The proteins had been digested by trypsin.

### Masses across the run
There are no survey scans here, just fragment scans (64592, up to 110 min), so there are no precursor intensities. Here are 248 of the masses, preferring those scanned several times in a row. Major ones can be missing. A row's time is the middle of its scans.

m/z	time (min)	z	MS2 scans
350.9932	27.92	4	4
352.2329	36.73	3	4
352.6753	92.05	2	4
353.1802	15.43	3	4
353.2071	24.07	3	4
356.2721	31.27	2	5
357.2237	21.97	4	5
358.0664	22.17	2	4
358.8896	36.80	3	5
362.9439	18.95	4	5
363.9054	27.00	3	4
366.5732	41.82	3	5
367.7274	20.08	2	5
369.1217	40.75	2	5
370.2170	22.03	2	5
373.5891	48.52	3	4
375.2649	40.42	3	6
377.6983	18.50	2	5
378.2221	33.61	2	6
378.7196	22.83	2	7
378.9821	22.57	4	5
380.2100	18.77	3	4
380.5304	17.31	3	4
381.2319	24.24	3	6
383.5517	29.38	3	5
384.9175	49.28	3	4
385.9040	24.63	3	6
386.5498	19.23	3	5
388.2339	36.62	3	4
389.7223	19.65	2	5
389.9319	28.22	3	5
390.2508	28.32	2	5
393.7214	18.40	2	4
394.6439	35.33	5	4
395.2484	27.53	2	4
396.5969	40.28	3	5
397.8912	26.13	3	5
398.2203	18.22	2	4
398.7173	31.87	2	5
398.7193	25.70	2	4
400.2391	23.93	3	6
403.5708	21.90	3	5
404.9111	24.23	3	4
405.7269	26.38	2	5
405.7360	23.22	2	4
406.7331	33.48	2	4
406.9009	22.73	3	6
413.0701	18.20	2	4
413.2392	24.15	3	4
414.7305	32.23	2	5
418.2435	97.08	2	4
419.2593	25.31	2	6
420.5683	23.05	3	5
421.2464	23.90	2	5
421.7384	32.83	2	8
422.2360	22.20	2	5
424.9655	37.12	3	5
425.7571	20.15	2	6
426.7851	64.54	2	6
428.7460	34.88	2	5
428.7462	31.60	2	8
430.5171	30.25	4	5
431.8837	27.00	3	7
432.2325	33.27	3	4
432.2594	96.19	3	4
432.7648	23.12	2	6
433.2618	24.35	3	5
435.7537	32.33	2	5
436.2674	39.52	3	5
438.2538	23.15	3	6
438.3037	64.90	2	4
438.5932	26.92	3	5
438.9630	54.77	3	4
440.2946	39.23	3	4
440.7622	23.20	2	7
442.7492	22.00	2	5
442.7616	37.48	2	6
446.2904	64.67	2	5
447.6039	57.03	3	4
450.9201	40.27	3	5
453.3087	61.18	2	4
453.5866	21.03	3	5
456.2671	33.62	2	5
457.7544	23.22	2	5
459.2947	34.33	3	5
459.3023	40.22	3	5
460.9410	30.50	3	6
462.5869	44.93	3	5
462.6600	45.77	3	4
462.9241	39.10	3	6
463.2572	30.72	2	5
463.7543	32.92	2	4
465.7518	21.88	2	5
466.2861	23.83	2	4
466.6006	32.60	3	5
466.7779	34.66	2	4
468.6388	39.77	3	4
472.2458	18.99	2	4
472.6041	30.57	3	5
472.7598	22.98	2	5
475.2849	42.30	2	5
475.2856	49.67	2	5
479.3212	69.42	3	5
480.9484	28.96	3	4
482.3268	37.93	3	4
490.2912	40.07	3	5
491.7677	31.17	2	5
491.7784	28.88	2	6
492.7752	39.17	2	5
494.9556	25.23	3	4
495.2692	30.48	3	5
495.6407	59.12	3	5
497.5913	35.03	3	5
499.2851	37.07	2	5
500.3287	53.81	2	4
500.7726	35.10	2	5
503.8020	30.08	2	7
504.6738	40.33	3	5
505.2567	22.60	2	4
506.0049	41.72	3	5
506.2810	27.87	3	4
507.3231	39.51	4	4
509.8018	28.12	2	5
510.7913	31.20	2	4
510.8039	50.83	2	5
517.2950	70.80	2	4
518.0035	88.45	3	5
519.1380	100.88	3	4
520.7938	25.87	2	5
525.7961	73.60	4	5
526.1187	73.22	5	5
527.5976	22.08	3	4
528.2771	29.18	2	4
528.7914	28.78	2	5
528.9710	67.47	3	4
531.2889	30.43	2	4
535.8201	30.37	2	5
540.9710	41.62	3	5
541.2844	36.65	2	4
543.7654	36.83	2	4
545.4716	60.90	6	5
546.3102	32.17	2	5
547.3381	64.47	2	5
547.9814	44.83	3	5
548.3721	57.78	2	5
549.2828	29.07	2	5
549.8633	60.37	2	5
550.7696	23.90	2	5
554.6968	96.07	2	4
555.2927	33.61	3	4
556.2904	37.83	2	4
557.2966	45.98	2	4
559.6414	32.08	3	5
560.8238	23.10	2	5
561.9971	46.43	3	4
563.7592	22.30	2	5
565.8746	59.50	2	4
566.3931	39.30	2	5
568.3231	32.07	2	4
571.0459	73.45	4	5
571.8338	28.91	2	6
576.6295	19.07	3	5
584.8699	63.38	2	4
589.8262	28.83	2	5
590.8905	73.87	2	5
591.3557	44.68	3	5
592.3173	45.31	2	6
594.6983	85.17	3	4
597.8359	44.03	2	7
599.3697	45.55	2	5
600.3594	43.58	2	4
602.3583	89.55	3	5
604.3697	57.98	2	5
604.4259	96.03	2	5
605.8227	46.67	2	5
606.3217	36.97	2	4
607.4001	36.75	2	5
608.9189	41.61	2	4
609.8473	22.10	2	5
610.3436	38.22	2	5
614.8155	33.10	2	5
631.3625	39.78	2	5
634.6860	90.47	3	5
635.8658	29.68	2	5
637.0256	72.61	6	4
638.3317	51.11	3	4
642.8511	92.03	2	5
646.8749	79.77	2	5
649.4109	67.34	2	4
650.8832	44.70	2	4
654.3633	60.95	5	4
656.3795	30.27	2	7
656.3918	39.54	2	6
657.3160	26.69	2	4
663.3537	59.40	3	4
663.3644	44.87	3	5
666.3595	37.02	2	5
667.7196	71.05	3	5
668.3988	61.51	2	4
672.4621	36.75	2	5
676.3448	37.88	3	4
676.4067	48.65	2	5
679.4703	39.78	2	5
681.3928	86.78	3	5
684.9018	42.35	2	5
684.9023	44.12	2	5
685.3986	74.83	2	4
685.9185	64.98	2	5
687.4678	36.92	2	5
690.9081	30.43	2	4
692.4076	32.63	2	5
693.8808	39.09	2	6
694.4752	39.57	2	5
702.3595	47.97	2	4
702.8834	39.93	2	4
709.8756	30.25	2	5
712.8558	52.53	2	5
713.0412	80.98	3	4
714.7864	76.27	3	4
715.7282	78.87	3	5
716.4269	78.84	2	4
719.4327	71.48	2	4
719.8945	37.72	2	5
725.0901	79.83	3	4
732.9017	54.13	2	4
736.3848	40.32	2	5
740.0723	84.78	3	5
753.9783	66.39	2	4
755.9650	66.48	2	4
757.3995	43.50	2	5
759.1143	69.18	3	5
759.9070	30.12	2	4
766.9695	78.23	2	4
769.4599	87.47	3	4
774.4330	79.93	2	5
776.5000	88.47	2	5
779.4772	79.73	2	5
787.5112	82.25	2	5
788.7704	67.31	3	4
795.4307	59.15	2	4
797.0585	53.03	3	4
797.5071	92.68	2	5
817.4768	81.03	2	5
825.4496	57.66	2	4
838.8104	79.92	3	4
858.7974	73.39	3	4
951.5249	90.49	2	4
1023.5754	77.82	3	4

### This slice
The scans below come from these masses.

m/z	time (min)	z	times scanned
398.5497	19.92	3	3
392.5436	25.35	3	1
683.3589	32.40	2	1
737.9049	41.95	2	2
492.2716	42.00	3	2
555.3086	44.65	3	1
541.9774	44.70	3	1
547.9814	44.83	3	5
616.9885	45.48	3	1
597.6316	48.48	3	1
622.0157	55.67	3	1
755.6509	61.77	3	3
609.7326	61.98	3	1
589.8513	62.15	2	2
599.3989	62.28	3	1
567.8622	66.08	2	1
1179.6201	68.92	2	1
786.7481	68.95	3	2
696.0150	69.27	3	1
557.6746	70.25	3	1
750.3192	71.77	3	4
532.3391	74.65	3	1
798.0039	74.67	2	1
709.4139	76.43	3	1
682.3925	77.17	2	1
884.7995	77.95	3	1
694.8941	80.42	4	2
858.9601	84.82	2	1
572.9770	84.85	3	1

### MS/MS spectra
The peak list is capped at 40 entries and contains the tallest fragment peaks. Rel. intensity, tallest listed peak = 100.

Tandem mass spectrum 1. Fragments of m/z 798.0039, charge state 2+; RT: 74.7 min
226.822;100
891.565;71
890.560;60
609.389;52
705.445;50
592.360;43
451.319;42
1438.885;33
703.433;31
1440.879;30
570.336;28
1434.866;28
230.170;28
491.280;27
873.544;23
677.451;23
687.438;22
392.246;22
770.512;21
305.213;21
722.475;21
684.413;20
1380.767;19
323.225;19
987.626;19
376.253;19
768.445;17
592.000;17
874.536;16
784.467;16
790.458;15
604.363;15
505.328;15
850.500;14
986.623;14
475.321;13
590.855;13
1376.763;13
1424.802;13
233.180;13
Interpretation: (+304.21)-SLSLPAIGTK(+304.21)
Match probability: 0.99
Close rivals: none
Fragment assignments: {"intact tag": 305.213, "b1": 392.246, "y1": 451.319, "b2": 505.328, "b3": 592.360, "y3": 609.389, "a4": 677.451, "b4-H2O": 687.438, "b4": 705.445, "y4": 722.475, "b6": 873.544, "y6": 890.560, "b7": 986.623}

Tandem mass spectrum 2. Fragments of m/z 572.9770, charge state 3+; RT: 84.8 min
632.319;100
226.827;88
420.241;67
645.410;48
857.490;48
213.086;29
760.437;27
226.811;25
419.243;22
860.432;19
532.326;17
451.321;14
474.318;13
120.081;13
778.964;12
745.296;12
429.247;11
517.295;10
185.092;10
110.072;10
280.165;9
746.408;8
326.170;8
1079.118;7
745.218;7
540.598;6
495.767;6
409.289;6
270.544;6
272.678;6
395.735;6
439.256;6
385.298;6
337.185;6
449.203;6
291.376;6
Interpretation: (+304.21)-DPDLDPDLLMLR
Match probability: 0.99
Close rivals: none
Fragment assignments: {"PD-CO internal": 185.092, "PD internal": 213.086, "PDL internal": 326.170, "y3": 419.243, "b1": 420.241, "y7++": 429.247, "PDLL internal": 439.256, "b2": 517.295, "y4": 532.326, "b3": 632.319, "y5": 645.410, "y6": 760.437, "y7": 857.490, "b5": 860.432}

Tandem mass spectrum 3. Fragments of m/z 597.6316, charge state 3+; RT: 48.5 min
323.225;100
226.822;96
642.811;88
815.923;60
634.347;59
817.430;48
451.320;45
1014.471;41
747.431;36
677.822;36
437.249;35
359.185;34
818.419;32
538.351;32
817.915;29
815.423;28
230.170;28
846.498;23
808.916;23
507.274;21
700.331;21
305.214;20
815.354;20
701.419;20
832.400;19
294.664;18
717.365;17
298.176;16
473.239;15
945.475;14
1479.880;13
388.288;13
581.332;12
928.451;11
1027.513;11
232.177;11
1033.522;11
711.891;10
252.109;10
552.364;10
Interpretation: (+304.21)-SN(+0.98)NRPMAYDYVR
Match probability: 0.55
Close rivals: none
Fragment assignments: {"intact tag": 305.214, "y3": 437.249, "b2": 507.274, "y10++": 642.811, "b9++": 677.822, "y11++": 700.331, "y8": 1014.471}

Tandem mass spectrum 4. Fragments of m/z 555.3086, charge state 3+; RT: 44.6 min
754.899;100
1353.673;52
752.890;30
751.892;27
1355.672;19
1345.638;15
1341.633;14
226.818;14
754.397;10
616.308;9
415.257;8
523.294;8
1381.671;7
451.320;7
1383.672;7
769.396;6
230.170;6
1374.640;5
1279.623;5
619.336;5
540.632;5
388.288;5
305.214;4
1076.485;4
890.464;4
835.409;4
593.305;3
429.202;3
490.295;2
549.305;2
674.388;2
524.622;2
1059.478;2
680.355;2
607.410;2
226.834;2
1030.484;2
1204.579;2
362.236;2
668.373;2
Interpretation: none found

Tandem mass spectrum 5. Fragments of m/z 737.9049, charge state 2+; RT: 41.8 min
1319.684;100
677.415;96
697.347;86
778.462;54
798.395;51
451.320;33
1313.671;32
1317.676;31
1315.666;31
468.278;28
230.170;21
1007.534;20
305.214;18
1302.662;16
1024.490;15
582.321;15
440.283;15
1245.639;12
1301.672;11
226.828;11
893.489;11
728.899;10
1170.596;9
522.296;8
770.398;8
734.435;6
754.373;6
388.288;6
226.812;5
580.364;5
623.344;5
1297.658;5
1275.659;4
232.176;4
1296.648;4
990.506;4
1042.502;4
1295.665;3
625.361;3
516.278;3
Interpretation: (+304.21)-YNDTPEK(+304.21)
Match probability: 0.99
Close rivals: none
Fragment assignments: {"intact tag": 305.214, "a1": 440.283, "y1": 451.320, "b1": 468.278, "y2": 580.364, "b2": 582.321, "y3": 677.415, "b3": 697.347, "precursor-H2O++": 728.899, "a4": 770.398, "y4": 778.462, "b4": 798.395, "y5": 893.489, "y6-NH3": 990.506, "y6": 1007.534, "b6": 1024.490}

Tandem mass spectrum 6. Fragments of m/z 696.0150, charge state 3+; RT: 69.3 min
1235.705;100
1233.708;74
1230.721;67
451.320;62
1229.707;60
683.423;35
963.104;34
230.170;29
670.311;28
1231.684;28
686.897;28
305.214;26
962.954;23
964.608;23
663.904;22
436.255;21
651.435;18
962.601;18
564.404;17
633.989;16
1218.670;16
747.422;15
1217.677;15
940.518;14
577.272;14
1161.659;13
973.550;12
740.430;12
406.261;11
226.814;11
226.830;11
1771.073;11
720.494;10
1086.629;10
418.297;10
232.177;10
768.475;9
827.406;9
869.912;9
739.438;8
Interpretation: (+304.21)-EVVDWETRNEYRW
Match probability: 0.60
Close rivals: none
Fragment assignments: {"intact tag": 305.214, "a1": 406.261, "y8++": 577.272, "y9++": 670.311, "b4": 747.422}

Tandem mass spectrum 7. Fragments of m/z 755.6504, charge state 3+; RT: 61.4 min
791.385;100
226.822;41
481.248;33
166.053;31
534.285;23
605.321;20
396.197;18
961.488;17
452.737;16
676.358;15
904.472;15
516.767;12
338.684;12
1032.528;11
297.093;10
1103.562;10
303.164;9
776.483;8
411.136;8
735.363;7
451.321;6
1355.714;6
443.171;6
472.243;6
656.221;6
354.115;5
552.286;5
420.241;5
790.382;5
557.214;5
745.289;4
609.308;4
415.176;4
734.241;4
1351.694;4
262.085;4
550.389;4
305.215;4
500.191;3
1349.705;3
Interpretation: (+304.21)-NDAADLGAAGGM(+15.99)GGMGGMGGMM(+15.99)
Match probability: 0.50
Close rivals: (+304.21)-NDAADLGAAGGMGGM(+15.99)GGMGGMM(+15.99) [0.40]
Fragment assignments under the best match: {"y1": 166.053, "GGM(+15.99) internal": 262.085, "y2": 297.093, "intact tag": 305.215, "y3": 354.115, "y4": 411.136, "b2": 534.285, "b3": 605.321, "y7": 656.221, "b4": 676.358, "b5": 791.385, "b6": 904.472, "b7": 961.488, "b8": 1032.528, "b9": 1103.562}

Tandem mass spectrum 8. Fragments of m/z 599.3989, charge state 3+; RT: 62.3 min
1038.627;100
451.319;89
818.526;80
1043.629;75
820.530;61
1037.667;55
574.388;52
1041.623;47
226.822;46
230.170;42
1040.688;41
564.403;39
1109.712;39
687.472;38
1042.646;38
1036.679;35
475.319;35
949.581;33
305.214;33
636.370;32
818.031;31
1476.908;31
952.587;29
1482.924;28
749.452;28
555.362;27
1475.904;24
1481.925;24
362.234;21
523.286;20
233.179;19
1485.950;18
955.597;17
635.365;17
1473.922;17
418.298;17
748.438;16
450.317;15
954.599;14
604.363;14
Interpretation: (+304.21)-GIVLPEK(+304.21)K(+304.21)
Match probability: 0.99
Close rivals: none
Fragment assignments: {"intact tag": 305.214, "b1": 362.234, "y1": 451.319, "b2": 475.319, "y4++": 555.362, "b3": 574.388, "b4": 687.472, "y4": 1109.712}

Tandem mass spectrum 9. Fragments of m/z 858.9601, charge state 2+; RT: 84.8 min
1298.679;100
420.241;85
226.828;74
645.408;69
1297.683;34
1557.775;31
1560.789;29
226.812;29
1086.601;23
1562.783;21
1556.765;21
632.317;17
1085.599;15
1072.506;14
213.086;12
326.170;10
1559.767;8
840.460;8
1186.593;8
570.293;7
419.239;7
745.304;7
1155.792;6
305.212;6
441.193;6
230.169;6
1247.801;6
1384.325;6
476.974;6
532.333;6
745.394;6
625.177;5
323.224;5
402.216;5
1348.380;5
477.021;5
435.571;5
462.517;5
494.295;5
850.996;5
Same neutral mass as scan 2, in a different charge state and at about the same time. The peaks in common include scan 2's b1, b3, y3, y4 and y5.
Interpretation: (+304.21)-DPDLDPDLLMLR
Match probability: 0.99
Close rivals: none
Fragment assignments: {"PD internal": 213.086, "intact tag": 305.212, "PDL internal": 326.170, "y3-NH3": 402.216, "y3": 419.239, "b1": 420.241, "PDLD internal": 441.193, "y4": 532.333, "PDLLM internal": 570.293, "b3": 632.317, "y5": 645.408, "b4": 745.394, "y7-NH3": 840.460, "b7": 1072.506, "y9": 1085.599, "y11": 1297.683, "b9": 1298.679}

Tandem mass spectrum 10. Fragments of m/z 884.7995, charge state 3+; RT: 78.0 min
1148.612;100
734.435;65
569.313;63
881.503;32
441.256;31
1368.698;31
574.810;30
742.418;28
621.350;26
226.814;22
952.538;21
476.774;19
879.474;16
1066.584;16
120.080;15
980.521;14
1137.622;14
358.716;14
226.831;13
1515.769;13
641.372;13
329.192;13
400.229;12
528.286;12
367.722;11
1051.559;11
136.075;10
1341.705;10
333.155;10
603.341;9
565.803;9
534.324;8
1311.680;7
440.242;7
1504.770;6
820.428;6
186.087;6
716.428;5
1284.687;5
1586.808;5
Interpretation: (+304.21)-TQSLFANAFGYPATHTIQAPGR
Match probability: 0.99
Close rivals: none
Fragment assignments: {"Imm-F": 120.080, "Imm-Y": 136.075, "AN internal": 186.087, "y3": 329.192, "FAN internal": 333.155, "y4": 400.229, "y8++": 440.242, "y5": 528.286, "b2": 534.324, "y11-H2O++": 565.803, "y11++": 574.810, "b3-H2O": 603.341, "b3": 621.350, "y6": 641.372, "b4-H2O": 716.428, "b4": 734.435, "y7": 742.418, "y8": 879.474, "b5": 881.503, "b6": 952.538, "y9": 980.521, "y10": 1051.559, "b7": 1066.584, "b8": 1137.622, "y11": 1148.612, "b9": 1284.687, "y12": 1311.680, "b10": 1341.705, "y13": 1368.698, "b11": 1504.770, "y14": 1515.769, "y15": 1586.808}

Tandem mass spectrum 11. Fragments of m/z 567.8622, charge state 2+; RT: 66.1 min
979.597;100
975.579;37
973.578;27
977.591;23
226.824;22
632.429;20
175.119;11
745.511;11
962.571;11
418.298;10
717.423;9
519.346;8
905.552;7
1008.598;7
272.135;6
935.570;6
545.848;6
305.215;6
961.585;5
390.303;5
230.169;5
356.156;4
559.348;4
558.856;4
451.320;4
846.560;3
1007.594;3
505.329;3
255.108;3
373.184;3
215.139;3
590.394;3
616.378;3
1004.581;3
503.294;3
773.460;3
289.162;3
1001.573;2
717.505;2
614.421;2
Interpretation: (+304.21)-ITLLTNR
Match probability: 0.99
Close rivals: none
Fragment assignments: {"y1": 175.119, "y2-NH3": 272.135, "y2": 289.162, "intact tag": 305.215, "y3-NH3": 373.184, "a1": 390.303, "b1": 418.298, "y4": 503.294, "b2": 519.346, "precursor-H2O++": 558.856, "precursor-NH3++": 559.348, "b3-H2O": 614.421, "y5": 616.378, "b3": 632.429, "y6": 717.423, "b4": 745.511, "b5": 846.560}

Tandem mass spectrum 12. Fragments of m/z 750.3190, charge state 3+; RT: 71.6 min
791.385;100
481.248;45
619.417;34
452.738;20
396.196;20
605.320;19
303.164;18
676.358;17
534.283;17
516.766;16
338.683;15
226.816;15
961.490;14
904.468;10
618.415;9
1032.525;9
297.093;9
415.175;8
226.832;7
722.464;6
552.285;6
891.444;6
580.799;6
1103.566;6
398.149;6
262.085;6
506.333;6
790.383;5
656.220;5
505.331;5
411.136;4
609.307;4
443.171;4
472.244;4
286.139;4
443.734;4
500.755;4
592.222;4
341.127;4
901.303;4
Interpretation: (+304.21)-NDAADLGAAGGMGGMGGMGGMM(+15.99)
Match probability: 0.50
Close rivals: (+304.21)-NDAADLGAAGGMGGMGGMGGM(+15.99)M [0.45]
Fragment assignments under the best match: {"DLG internal": 286.139, "y2": 297.093, "y4": 411.136, "b2": 534.283, "y7-CH4SO": 592.222, "b3": 605.320, "y7": 656.220, "b4": 676.358, "b5": 791.385, "y10": 901.303, "b6": 904.468, "b7": 961.490, "b8": 1032.525, "b9": 1103.566}

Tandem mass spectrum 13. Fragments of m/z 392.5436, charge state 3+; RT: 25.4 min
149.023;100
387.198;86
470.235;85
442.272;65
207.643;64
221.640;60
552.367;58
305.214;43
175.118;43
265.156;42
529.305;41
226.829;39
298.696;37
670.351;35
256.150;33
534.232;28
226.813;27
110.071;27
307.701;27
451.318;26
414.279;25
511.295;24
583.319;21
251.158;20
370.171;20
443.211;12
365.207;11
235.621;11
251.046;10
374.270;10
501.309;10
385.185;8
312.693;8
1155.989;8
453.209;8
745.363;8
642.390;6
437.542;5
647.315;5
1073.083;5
Interpretation: (+304.21)-HSIM(+15.99)PDR
Match probability: 0.98
Close rivals: none
Fragment assignments: {"Imm-H": 110.071, "y1": 175.118, "b1++": 221.640, "b2-H2O++": 256.150, "b2++": 265.156, "intact tag": 305.214, "b3-H2O++": 312.693, "y3-NH3": 370.171, "y3": 387.198, "a1": 414.279, "b1": 442.272, "y4-CH4SO": 470.235, "a2": 501.309, "b2-H2O": 511.295, "b2": 529.305, "y4": 534.232, "y5-CH4SO": 583.319, "b3": 642.390, "y5": 647.315, "y6-CH4SO": 670.351}

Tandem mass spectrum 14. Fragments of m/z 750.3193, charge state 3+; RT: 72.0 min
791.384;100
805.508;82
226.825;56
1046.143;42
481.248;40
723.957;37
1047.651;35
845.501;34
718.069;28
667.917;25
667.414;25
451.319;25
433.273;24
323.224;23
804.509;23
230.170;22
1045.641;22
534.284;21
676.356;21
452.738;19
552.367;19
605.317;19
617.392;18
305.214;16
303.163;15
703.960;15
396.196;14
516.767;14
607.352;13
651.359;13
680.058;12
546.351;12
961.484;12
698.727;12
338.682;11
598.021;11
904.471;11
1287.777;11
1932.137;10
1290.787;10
Interpretation: (+304.21)-NDAADLGAAGGM(+15.99)GGMGGMGGMM
Match probability: 0.20
Close rivals: (+304.21)-NDAADLGAAGGMGGM(+15.99)GGMGGMM [0.20]; (+304.21)-NDAADLGAAGGMGGMGGM(+15.99)GGMM [0.20]; (+304.21)-NDAADLGAAGGMGGMGGMGGM(+15.99)M [0.20]
Fragment assignments under the best match: {"intact tag": 305.214, "b2": 534.284, "b3": 605.317, "b4": 676.356, "b5": 791.384, "b6": 904.471, "b7": 961.484}

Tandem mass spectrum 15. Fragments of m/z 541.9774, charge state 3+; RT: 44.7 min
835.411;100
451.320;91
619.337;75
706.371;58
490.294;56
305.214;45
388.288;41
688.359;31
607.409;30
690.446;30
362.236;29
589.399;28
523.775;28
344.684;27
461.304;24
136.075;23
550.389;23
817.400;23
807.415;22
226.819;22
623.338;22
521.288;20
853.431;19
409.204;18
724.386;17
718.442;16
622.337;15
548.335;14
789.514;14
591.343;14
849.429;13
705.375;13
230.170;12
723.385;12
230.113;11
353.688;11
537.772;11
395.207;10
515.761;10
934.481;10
Interpretation: no confident match

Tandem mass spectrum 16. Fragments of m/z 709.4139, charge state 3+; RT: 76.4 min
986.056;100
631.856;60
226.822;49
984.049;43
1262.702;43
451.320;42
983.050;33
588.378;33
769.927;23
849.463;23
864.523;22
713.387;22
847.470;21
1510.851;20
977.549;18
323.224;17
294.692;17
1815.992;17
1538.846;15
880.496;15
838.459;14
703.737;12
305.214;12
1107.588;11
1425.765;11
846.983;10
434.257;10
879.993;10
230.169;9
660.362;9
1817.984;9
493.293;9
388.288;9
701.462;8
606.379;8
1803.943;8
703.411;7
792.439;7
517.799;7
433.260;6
Interpretation: (+304.21)-ESRPFILDYLHK(+304.21)
Match probability: 0.99
Close rivals: none
Fragment assignments: {"y2++": 294.692, "intact tag": 305.214, "b1": 434.257, "y1": 451.320, "a2": 493.293, "b6++": 517.799, "y2": 588.378, "b8++": 631.856, "b3-NH3": 660.362, "y3": 701.462, "precursor-H2O+++": 703.411, "precursor-NH3+++": 703.737, "b9++": 713.387, "b10++": 769.927, "b11++": 838.459, "y11++": 846.983, "y4": 864.523, "b8": 1262.702, "b9": 1425.765, "a10": 1510.851, "b10": 1538.846}

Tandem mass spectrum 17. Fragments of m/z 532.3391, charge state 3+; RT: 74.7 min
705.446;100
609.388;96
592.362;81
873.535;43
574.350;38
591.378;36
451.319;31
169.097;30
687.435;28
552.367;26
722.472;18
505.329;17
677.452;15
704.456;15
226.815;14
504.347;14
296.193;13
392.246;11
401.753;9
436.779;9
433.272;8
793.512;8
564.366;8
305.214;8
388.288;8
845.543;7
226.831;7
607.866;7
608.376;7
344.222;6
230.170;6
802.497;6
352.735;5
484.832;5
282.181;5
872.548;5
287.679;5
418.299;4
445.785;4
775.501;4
Same neutral mass as scan 1, at another charge and at about the same time. Shared peaks include that scan's b1, b2, b3, b4, b6, y1, y3 and y4.
Interpretation: (+304.21)-SLSLPAIGTK(+304.21)
Match probability: 0.99
Close rivals: none
Fragment assignments: {"PA internal": 169.097, "LPA internal": 282.181, "y3-H2O++": 296.193, "intact tag": 305.214, "y4-H2O++": 352.735, "b1": 392.246, "y6-H2O++": 436.779, "y6++": 445.785, "y1": 451.319, "b2": 505.329, "y2": 552.367, "a3": 564.366, "b3-H2O": 574.350, "y3-H2O": 591.378, "b3": 592.362, "y3": 609.388, "a4": 677.452, "b4-H2O": 687.435, "y4-H2O": 704.456, "b4": 705.446, "y4": 722.472, "y5-H2O": 775.501, "y5": 793.512, "b5": 802.497, "a6": 845.543, "y6-H2O": 872.548, "b6": 873.535}

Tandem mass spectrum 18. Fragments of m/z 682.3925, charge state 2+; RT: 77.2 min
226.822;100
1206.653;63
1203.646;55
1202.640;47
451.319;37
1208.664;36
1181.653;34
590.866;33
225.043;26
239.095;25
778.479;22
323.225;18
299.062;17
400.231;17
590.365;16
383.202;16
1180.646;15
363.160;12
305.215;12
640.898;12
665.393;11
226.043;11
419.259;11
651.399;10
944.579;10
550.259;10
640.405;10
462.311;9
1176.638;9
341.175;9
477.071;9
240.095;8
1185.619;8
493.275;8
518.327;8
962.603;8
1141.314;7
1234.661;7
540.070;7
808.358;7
Interpretation: (+304.21)-NVFLWPQR
Match probability: 0.75
Close rivals: none
Fragment assignments: {"intact tag": 305.215, "y3-NH3": 383.202, "y3": 400.231, "b1": 419.259, "b2": 518.327, "b3": 665.393, "b4": 778.479}

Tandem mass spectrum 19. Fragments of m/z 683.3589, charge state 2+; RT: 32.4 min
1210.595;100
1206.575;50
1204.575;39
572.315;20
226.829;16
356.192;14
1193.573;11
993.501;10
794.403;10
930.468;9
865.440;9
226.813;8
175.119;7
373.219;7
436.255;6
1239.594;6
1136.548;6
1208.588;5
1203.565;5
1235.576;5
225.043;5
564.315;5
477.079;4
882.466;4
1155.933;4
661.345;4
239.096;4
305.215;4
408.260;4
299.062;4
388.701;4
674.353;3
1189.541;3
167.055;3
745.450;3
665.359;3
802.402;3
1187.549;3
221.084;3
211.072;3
Interpretation: (+304.21)-MQTEAQPTR
Match probability: 0.99
Close rivals: none
Fragment assignments: {"y1": 175.119, "intact tag": 305.215, "y3-NH3": 356.192, "y3": 373.219, "a1": 408.260, "b1": 436.255, "b2": 564.315, "y5": 572.315, "b3": 665.359, "precursor-H2O++": 674.353, "b4": 794.403, "y7": 802.402, "b5": 865.440, "y8": 930.468, "b6": 993.501}

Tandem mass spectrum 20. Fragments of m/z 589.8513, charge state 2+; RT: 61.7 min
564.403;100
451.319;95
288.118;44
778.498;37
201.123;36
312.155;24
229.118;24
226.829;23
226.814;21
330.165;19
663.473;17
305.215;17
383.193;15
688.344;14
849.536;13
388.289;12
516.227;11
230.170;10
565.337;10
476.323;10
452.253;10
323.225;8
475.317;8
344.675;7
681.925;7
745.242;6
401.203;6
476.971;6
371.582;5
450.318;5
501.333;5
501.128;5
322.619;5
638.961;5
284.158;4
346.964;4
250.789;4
Interpretation: DITADVLK(+304.21)
Match probability: 0.99
Close rivals: none
Fragment assignments: {"a2": 201.123, "b2": 229.118, "TAD internal": 288.118, "intact tag": 305.215, "b3-H2O": 312.155, "b3": 330.165, "b4-H2O": 383.193, "b4": 401.203, "y1": 451.319, "b5": 516.227, "y2": 564.403, "y3": 663.473, "y4": 778.498, "y5": 849.536}

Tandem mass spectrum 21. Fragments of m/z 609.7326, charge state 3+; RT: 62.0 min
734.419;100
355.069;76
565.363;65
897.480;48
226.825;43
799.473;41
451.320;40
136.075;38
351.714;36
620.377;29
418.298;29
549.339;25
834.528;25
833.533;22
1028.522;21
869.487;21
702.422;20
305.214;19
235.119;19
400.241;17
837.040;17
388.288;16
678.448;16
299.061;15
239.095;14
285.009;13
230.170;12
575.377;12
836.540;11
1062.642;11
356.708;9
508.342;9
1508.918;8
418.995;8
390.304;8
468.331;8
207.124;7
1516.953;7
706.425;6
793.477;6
Interpretation: (+304.21)-VK(+304.21)VVN(+0.98)GLGK(+304.21)
Match probability: 0.70
Close rivals: none
Fragment assignments: {"intact tag": 305.214, "y1": 451.320, "b3++": 468.331, "y2": 508.342, "b5++": 575.377, "y4": 678.448, "y5": 793.477}

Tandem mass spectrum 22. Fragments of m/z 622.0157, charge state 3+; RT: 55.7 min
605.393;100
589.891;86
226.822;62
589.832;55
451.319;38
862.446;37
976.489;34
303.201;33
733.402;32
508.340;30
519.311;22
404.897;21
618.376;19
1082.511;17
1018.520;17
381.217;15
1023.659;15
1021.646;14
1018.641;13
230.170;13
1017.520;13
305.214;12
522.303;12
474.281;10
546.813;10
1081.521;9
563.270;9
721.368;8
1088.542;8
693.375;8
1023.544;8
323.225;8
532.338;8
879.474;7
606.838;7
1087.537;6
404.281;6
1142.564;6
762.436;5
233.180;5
Interpretation: (+304.21)-VN(+0.98)VDENPSVPGK(+304.21)
Match probability: 0.99
Close rivals: none
Fragment assignments: {"y3++": 303.201, "intact tag": 305.214, "b1": 404.281, "y1": 451.319, "y2": 508.340, "b2": 519.311, "y3": 605.393, "b3": 618.376, "b4": 733.402, "b5": 862.446, "b6": 976.489, "b8-H2O": 1142.564}

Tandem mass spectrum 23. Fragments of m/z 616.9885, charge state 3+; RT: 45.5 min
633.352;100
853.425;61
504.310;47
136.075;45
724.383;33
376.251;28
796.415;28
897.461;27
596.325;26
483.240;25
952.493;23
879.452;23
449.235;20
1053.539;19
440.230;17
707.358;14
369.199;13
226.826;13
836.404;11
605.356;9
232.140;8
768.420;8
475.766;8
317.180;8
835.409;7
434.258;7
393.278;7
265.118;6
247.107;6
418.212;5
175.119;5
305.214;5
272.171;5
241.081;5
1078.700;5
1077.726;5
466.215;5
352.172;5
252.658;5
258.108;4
Interpretation: (+304.21)-AQEYTVEQLNHGR
Match probability: 0.99
Close rivals: none
Fragment assignments: {"Imm-Y": 136.075, "y1": 175.119, "y2": 232.140, "YT-H2O internal": 247.107, "QE internal": 258.108, "YT internal": 265.118, "intact tag": 305.214, "y3-NH3": 352.172, "y3": 369.199, "b1": 376.251, "y7-H2O++": 418.212, "y4-NH3": 466.215, "y4": 483.240, "b2": 504.310, "y5": 596.325, "a3": 605.356, "b3": 633.352, "y6-NH3": 707.358, "y6": 724.383, "a4": 768.420, "b4": 796.415, "y7-H2O": 835.409, "y7-NH3": 836.404, "y7": 853.425, "b5-H2O": 879.452, "b5": 897.461, "y8": 952.493, "y9": 1053.539}

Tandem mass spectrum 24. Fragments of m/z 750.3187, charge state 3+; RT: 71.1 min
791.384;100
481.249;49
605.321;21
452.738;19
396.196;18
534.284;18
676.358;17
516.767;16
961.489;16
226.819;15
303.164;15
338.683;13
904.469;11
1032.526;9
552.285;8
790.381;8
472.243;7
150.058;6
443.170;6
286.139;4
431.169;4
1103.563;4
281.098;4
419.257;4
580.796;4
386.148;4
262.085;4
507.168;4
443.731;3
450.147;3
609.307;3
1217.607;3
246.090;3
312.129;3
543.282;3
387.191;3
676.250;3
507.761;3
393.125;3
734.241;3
Interpretation: (+304.21)-NDAADLGAAGGMGGMGGM(+15.99)GGMM
Match probability: 0.30
Close rivals: (+304.21)-NDAADLGAAGGM(+15.99)GGMGGMGGMM [0.30]; (+304.21)-NDAADLGAAGGMGGM(+15.99)GGMGGMM [0.30]; (+304.21)-NDAADLGAAGGMGGMGGMGGM(+15.99)M [0.10]
Fragment assignments under the best match: {"y1": 150.058, "GGM internal": 246.090, "GGM(+15.99) internal": 262.085, "y2": 281.098, "DLG internal": 286.139, "MGGM(+15.99) internal": 393.125, "b1": 419.257, "b2": 534.284, "b3": 605.321, "b4": 676.358, "b5": 791.384, "b6": 904.469, "b7": 961.489, "b8": 1032.526, "b9": 1103.563, "b11": 1217.607}

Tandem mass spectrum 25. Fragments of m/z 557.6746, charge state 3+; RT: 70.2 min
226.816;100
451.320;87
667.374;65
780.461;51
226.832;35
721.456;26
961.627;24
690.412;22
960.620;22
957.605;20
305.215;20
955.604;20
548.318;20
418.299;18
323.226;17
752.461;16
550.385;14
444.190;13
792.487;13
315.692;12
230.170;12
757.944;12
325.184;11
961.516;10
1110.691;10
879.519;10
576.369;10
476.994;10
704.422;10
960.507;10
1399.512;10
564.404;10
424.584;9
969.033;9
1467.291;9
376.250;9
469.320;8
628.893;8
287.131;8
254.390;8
Interpretation: (+304.21)-AFSGIVAGNVK(+304.21)
Match probability: 0.99
Close rivals: none
Fragment assignments: {"intact tag": 305.215, "b1": 376.250, "y1": 451.320, "y2": 550.385, "b4": 667.374, "y4-NH3": 704.422, "y4": 721.456, "a5": 752.461, "b5": 780.461, "y5": 792.487, "b6": 879.519}

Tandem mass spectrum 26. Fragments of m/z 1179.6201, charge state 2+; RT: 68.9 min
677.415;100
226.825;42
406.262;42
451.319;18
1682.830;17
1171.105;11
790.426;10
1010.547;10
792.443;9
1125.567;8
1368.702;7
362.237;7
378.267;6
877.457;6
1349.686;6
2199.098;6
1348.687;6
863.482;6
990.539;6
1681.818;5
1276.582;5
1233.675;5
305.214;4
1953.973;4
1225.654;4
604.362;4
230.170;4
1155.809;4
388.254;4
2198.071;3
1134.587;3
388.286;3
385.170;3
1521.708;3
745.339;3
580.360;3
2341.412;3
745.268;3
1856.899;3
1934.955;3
Interpretation: (+304.21)-TPTGESIGSVDFADPEK(+304.21)
Match probability: 0.99
Close rivals: none
Fragment assignments: {"intact tag": 305.214, "a1": 378.267, "PTGE internal": 385.170, "b1": 406.262, "y1": 451.319, "y2": 580.360, "b3": 604.362, "y3": 677.415, "b5": 790.426, "y4": 792.443, "y5": 863.482, "b6": 877.457, "b7": 990.539, "y6": 1010.547, "y7": 1125.567, "b9": 1134.587, "precursor-NH3++": 1171.105, "b10": 1233.675, "b11": 1348.687, "b11 iso1": 1349.686, "y10": 1368.702, "b14": 1681.818, "y16-H2O": 1934.955}

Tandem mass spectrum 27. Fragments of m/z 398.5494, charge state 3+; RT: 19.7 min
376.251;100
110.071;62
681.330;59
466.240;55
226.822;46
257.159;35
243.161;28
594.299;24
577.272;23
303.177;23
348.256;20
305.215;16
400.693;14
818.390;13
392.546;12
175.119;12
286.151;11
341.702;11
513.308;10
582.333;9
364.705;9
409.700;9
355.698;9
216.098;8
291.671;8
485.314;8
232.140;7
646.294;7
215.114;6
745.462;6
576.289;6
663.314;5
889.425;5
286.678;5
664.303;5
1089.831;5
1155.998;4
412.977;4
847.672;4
Interpretation: (+304.21)-AHSQYAGR
Match probability: 0.99
Close rivals: none
Fragment assignments: {"Imm-H": 110.071, "y1": 175.119, "y2-NH3": 215.114, "SQ internal": 216.098, "y2": 232.140, "b2++": 257.159, "y3-NH3": 286.151, "b3-H2O++": 291.671, "y3": 303.177, "intact tag": 305.215, "a1": 348.256, "b4-H2O++": 355.698, "b4++": 364.705, "b1": 376.251, "precursor-H2O+++": 392.546, "y7-H2O++": 400.693, "y7++": 409.700, "y4": 466.240, "a2": 485.314, "b2": 513.308, "y5-NH3": 577.272, "b3-H2O": 582.333, "y5": 594.299, "y6-H2O": 663.314, "y6-NH3": 664.303, "y6": 681.330, "y7": 818.390}

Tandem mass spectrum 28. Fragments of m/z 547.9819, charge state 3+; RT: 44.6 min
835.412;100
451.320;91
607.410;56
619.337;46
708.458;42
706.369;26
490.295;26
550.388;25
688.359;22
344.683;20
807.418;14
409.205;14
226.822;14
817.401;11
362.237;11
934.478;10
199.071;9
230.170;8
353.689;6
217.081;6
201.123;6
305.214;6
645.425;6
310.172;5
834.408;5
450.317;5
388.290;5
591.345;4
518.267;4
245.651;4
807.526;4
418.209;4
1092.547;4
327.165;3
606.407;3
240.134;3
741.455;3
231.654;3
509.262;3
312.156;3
Interpretation: (+304.21)-GQESEVTGVK(+304.21)
Match probability: 0.99
Close rivals: none
Fragment assignments: {"ES-H2O internal": 199.071, "VT internal": 201.123, "ES internal": 217.081, "intact tag": 305.214, "b1": 362.237, "y1": 451.320, "b2": 490.295, "y2": 550.388, "a3": 591.345, "y3": 607.410, "b3": 619.337, "b4-H2O": 688.359, "b4": 706.369, "y4": 708.458, "a5": 807.418, "y5": 807.526, "b5-H2O": 817.401, "b5": 835.412, "b6": 934.478, "b8": 1092.547}

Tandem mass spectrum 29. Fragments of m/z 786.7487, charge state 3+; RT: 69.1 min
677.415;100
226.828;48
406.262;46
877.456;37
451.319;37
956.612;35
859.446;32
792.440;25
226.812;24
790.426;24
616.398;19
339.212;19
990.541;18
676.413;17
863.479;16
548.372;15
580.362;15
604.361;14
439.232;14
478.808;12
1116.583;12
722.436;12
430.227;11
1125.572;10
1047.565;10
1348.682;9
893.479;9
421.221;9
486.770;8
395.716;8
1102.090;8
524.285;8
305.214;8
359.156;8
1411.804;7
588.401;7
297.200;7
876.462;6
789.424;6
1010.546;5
The same neutral mass as scan 26, at another charge and at about the same time. The peaks in common include scan 26's b11, y1, y2, y3, y4, y5, y6 and y7.
Interpretation: (+304.21)-TPTGESIGSVDFADPEK(+304.21)
Match probability: 0.99
Close rivals: none
Fragment assignments: {"intact tag": 305.214, "y3++": 339.212, "GSVD internal": 359.156, "b1": 406.262, "y1": 451.319, "y2": 580.362, "b3": 604.361, "y3": 677.415, "b5": 790.426, "y4": 792.440, "b6-H2O": 859.446, "y5": 863.479, "b6": 877.456, "b7": 990.541, "y6": 1010.546, "b8": 1047.565, "b9-H2O": 1116.583, "y7": 1125.572, "b11": 1348.682}

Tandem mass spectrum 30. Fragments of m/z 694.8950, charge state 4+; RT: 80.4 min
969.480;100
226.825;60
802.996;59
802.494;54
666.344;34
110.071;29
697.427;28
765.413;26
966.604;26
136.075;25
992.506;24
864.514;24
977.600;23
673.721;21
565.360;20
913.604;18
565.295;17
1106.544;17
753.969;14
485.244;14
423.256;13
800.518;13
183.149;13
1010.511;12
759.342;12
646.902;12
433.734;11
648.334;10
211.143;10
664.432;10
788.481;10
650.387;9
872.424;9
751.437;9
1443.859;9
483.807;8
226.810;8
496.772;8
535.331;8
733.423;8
Interpretation: (+304.21)-METVTGSYPLTVNIPVYK(+304.21)R
Match probability: 0.99
Close rivals: none
Fragment assignments: {"Imm-Y": 136.075, "y5++": 483.807, "y11+++": 535.331, "b2": 565.295, "y8++": 646.902, "b3-H2O": 648.334, "b3": 666.344, "y9++": 697.427, "y10++": 753.969, "b4": 765.413, "y11++": 802.494, "y11++ iso1": 802.996, "y5": 966.604, "b7-H2O": 992.506, "b7": 1010.511}

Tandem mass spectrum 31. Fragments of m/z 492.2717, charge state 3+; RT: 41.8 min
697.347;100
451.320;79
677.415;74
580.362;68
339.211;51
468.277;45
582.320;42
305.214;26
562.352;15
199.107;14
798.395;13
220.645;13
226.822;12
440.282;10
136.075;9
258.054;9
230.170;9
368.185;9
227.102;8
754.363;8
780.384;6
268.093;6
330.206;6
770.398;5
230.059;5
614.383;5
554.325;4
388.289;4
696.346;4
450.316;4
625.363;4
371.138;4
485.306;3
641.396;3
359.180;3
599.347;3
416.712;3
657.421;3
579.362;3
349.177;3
Same neutral mass as scan 5, at another charge and at about the same time. Recurring here: scan 5's b1, b2, b3, b4, y1, y2 and y3.
Interpretation: (+304.21)-YNDTPEK(+304.21)
Match probability: 0.99
Close rivals: none
Fragment assignments: {"Imm-Y": 136.075, "TP internal": 199.107, "PE internal": 227.102, "intact tag": 305.214, "y3-H2O++": 330.206, "y3++": 339.211, "a1": 440.282, "y1": 451.320, "b1": 468.277, "a2": 554.325, "y2-H2O": 562.352, "y2": 580.362, "b2": 582.320, "y3": 677.415, "b3": 697.347, "a4": 770.398, "b4-H2O": 780.384, "b4": 798.395}

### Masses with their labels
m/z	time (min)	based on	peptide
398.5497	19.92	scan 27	(+304.21)-AHSQYAGR
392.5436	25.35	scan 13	(+304.21)-HSIM(+15.99)PDR
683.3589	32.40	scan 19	(+304.21)-MQTEAQPTR
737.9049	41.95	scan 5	(+304.21)-YNDTPEK(+304.21)
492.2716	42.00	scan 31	(+304.21)-YNDTPEK(+304.21)
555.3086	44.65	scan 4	unknown
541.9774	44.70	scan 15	unknown
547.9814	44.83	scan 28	(+304.21)-GQESEVTGVK(+304.21)
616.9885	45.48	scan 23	(+304.21)-AQEYTVEQLNHGR
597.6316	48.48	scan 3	(+304.21)-SN(+0.98)NRPMAYDYVR (uncertain)
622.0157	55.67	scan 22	(+304.21)-VN(+0.98)VDENPSVPGK(+304.21)
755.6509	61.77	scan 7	(+304.21)-NDAADLGAAGGM(+15.99)GGMGGMGGMM(+15.99) (site uncertain)
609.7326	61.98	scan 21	(+304.21)-VK(+304.21)VVN(+0.98)GLGK(+304.21) (uncertain)
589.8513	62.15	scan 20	DITADVLK(+304.21)
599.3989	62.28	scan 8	(+304.21)-GIVLPEK(+304.21)K(+304.21)
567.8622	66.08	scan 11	(+304.21)-ITLLTNR
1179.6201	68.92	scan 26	(+304.21)-TPTGESIGSVDFADPEK(+304.21)
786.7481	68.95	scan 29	(+304.21)-TPTGESIGSVDFADPEK(+304.21)
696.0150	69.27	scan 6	(+304.21)-EVVDWETRNEYRW (uncertain)
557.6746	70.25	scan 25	(+304.21)-AFSGIVAGNVK(+304.21)
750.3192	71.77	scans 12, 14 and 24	(+304.21)-NDAADLGAAGGMGGMGGMGGMM(+15.99) (site uncertain)
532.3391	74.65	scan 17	(+304.21)-SLSLPAIGTK(+304.21)
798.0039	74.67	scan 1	(+304.21)-SLSLPAIGTK(+304.21)
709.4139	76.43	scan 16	(+304.21)-ESRPFILDYLHK(+304.21)
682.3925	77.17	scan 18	(+304.21)-NVFLWPQR (uncertain)
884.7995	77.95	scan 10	(+304.21)-TQSLFANAFGYPATHTIQAPGR
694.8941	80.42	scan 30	(+304.21)-METVTGSYPLTVNIPVYK(+304.21)R
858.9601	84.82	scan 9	(+304.21)-DPDLDPDLLMLR
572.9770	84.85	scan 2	(+304.21)-DPDLDPDLLMLR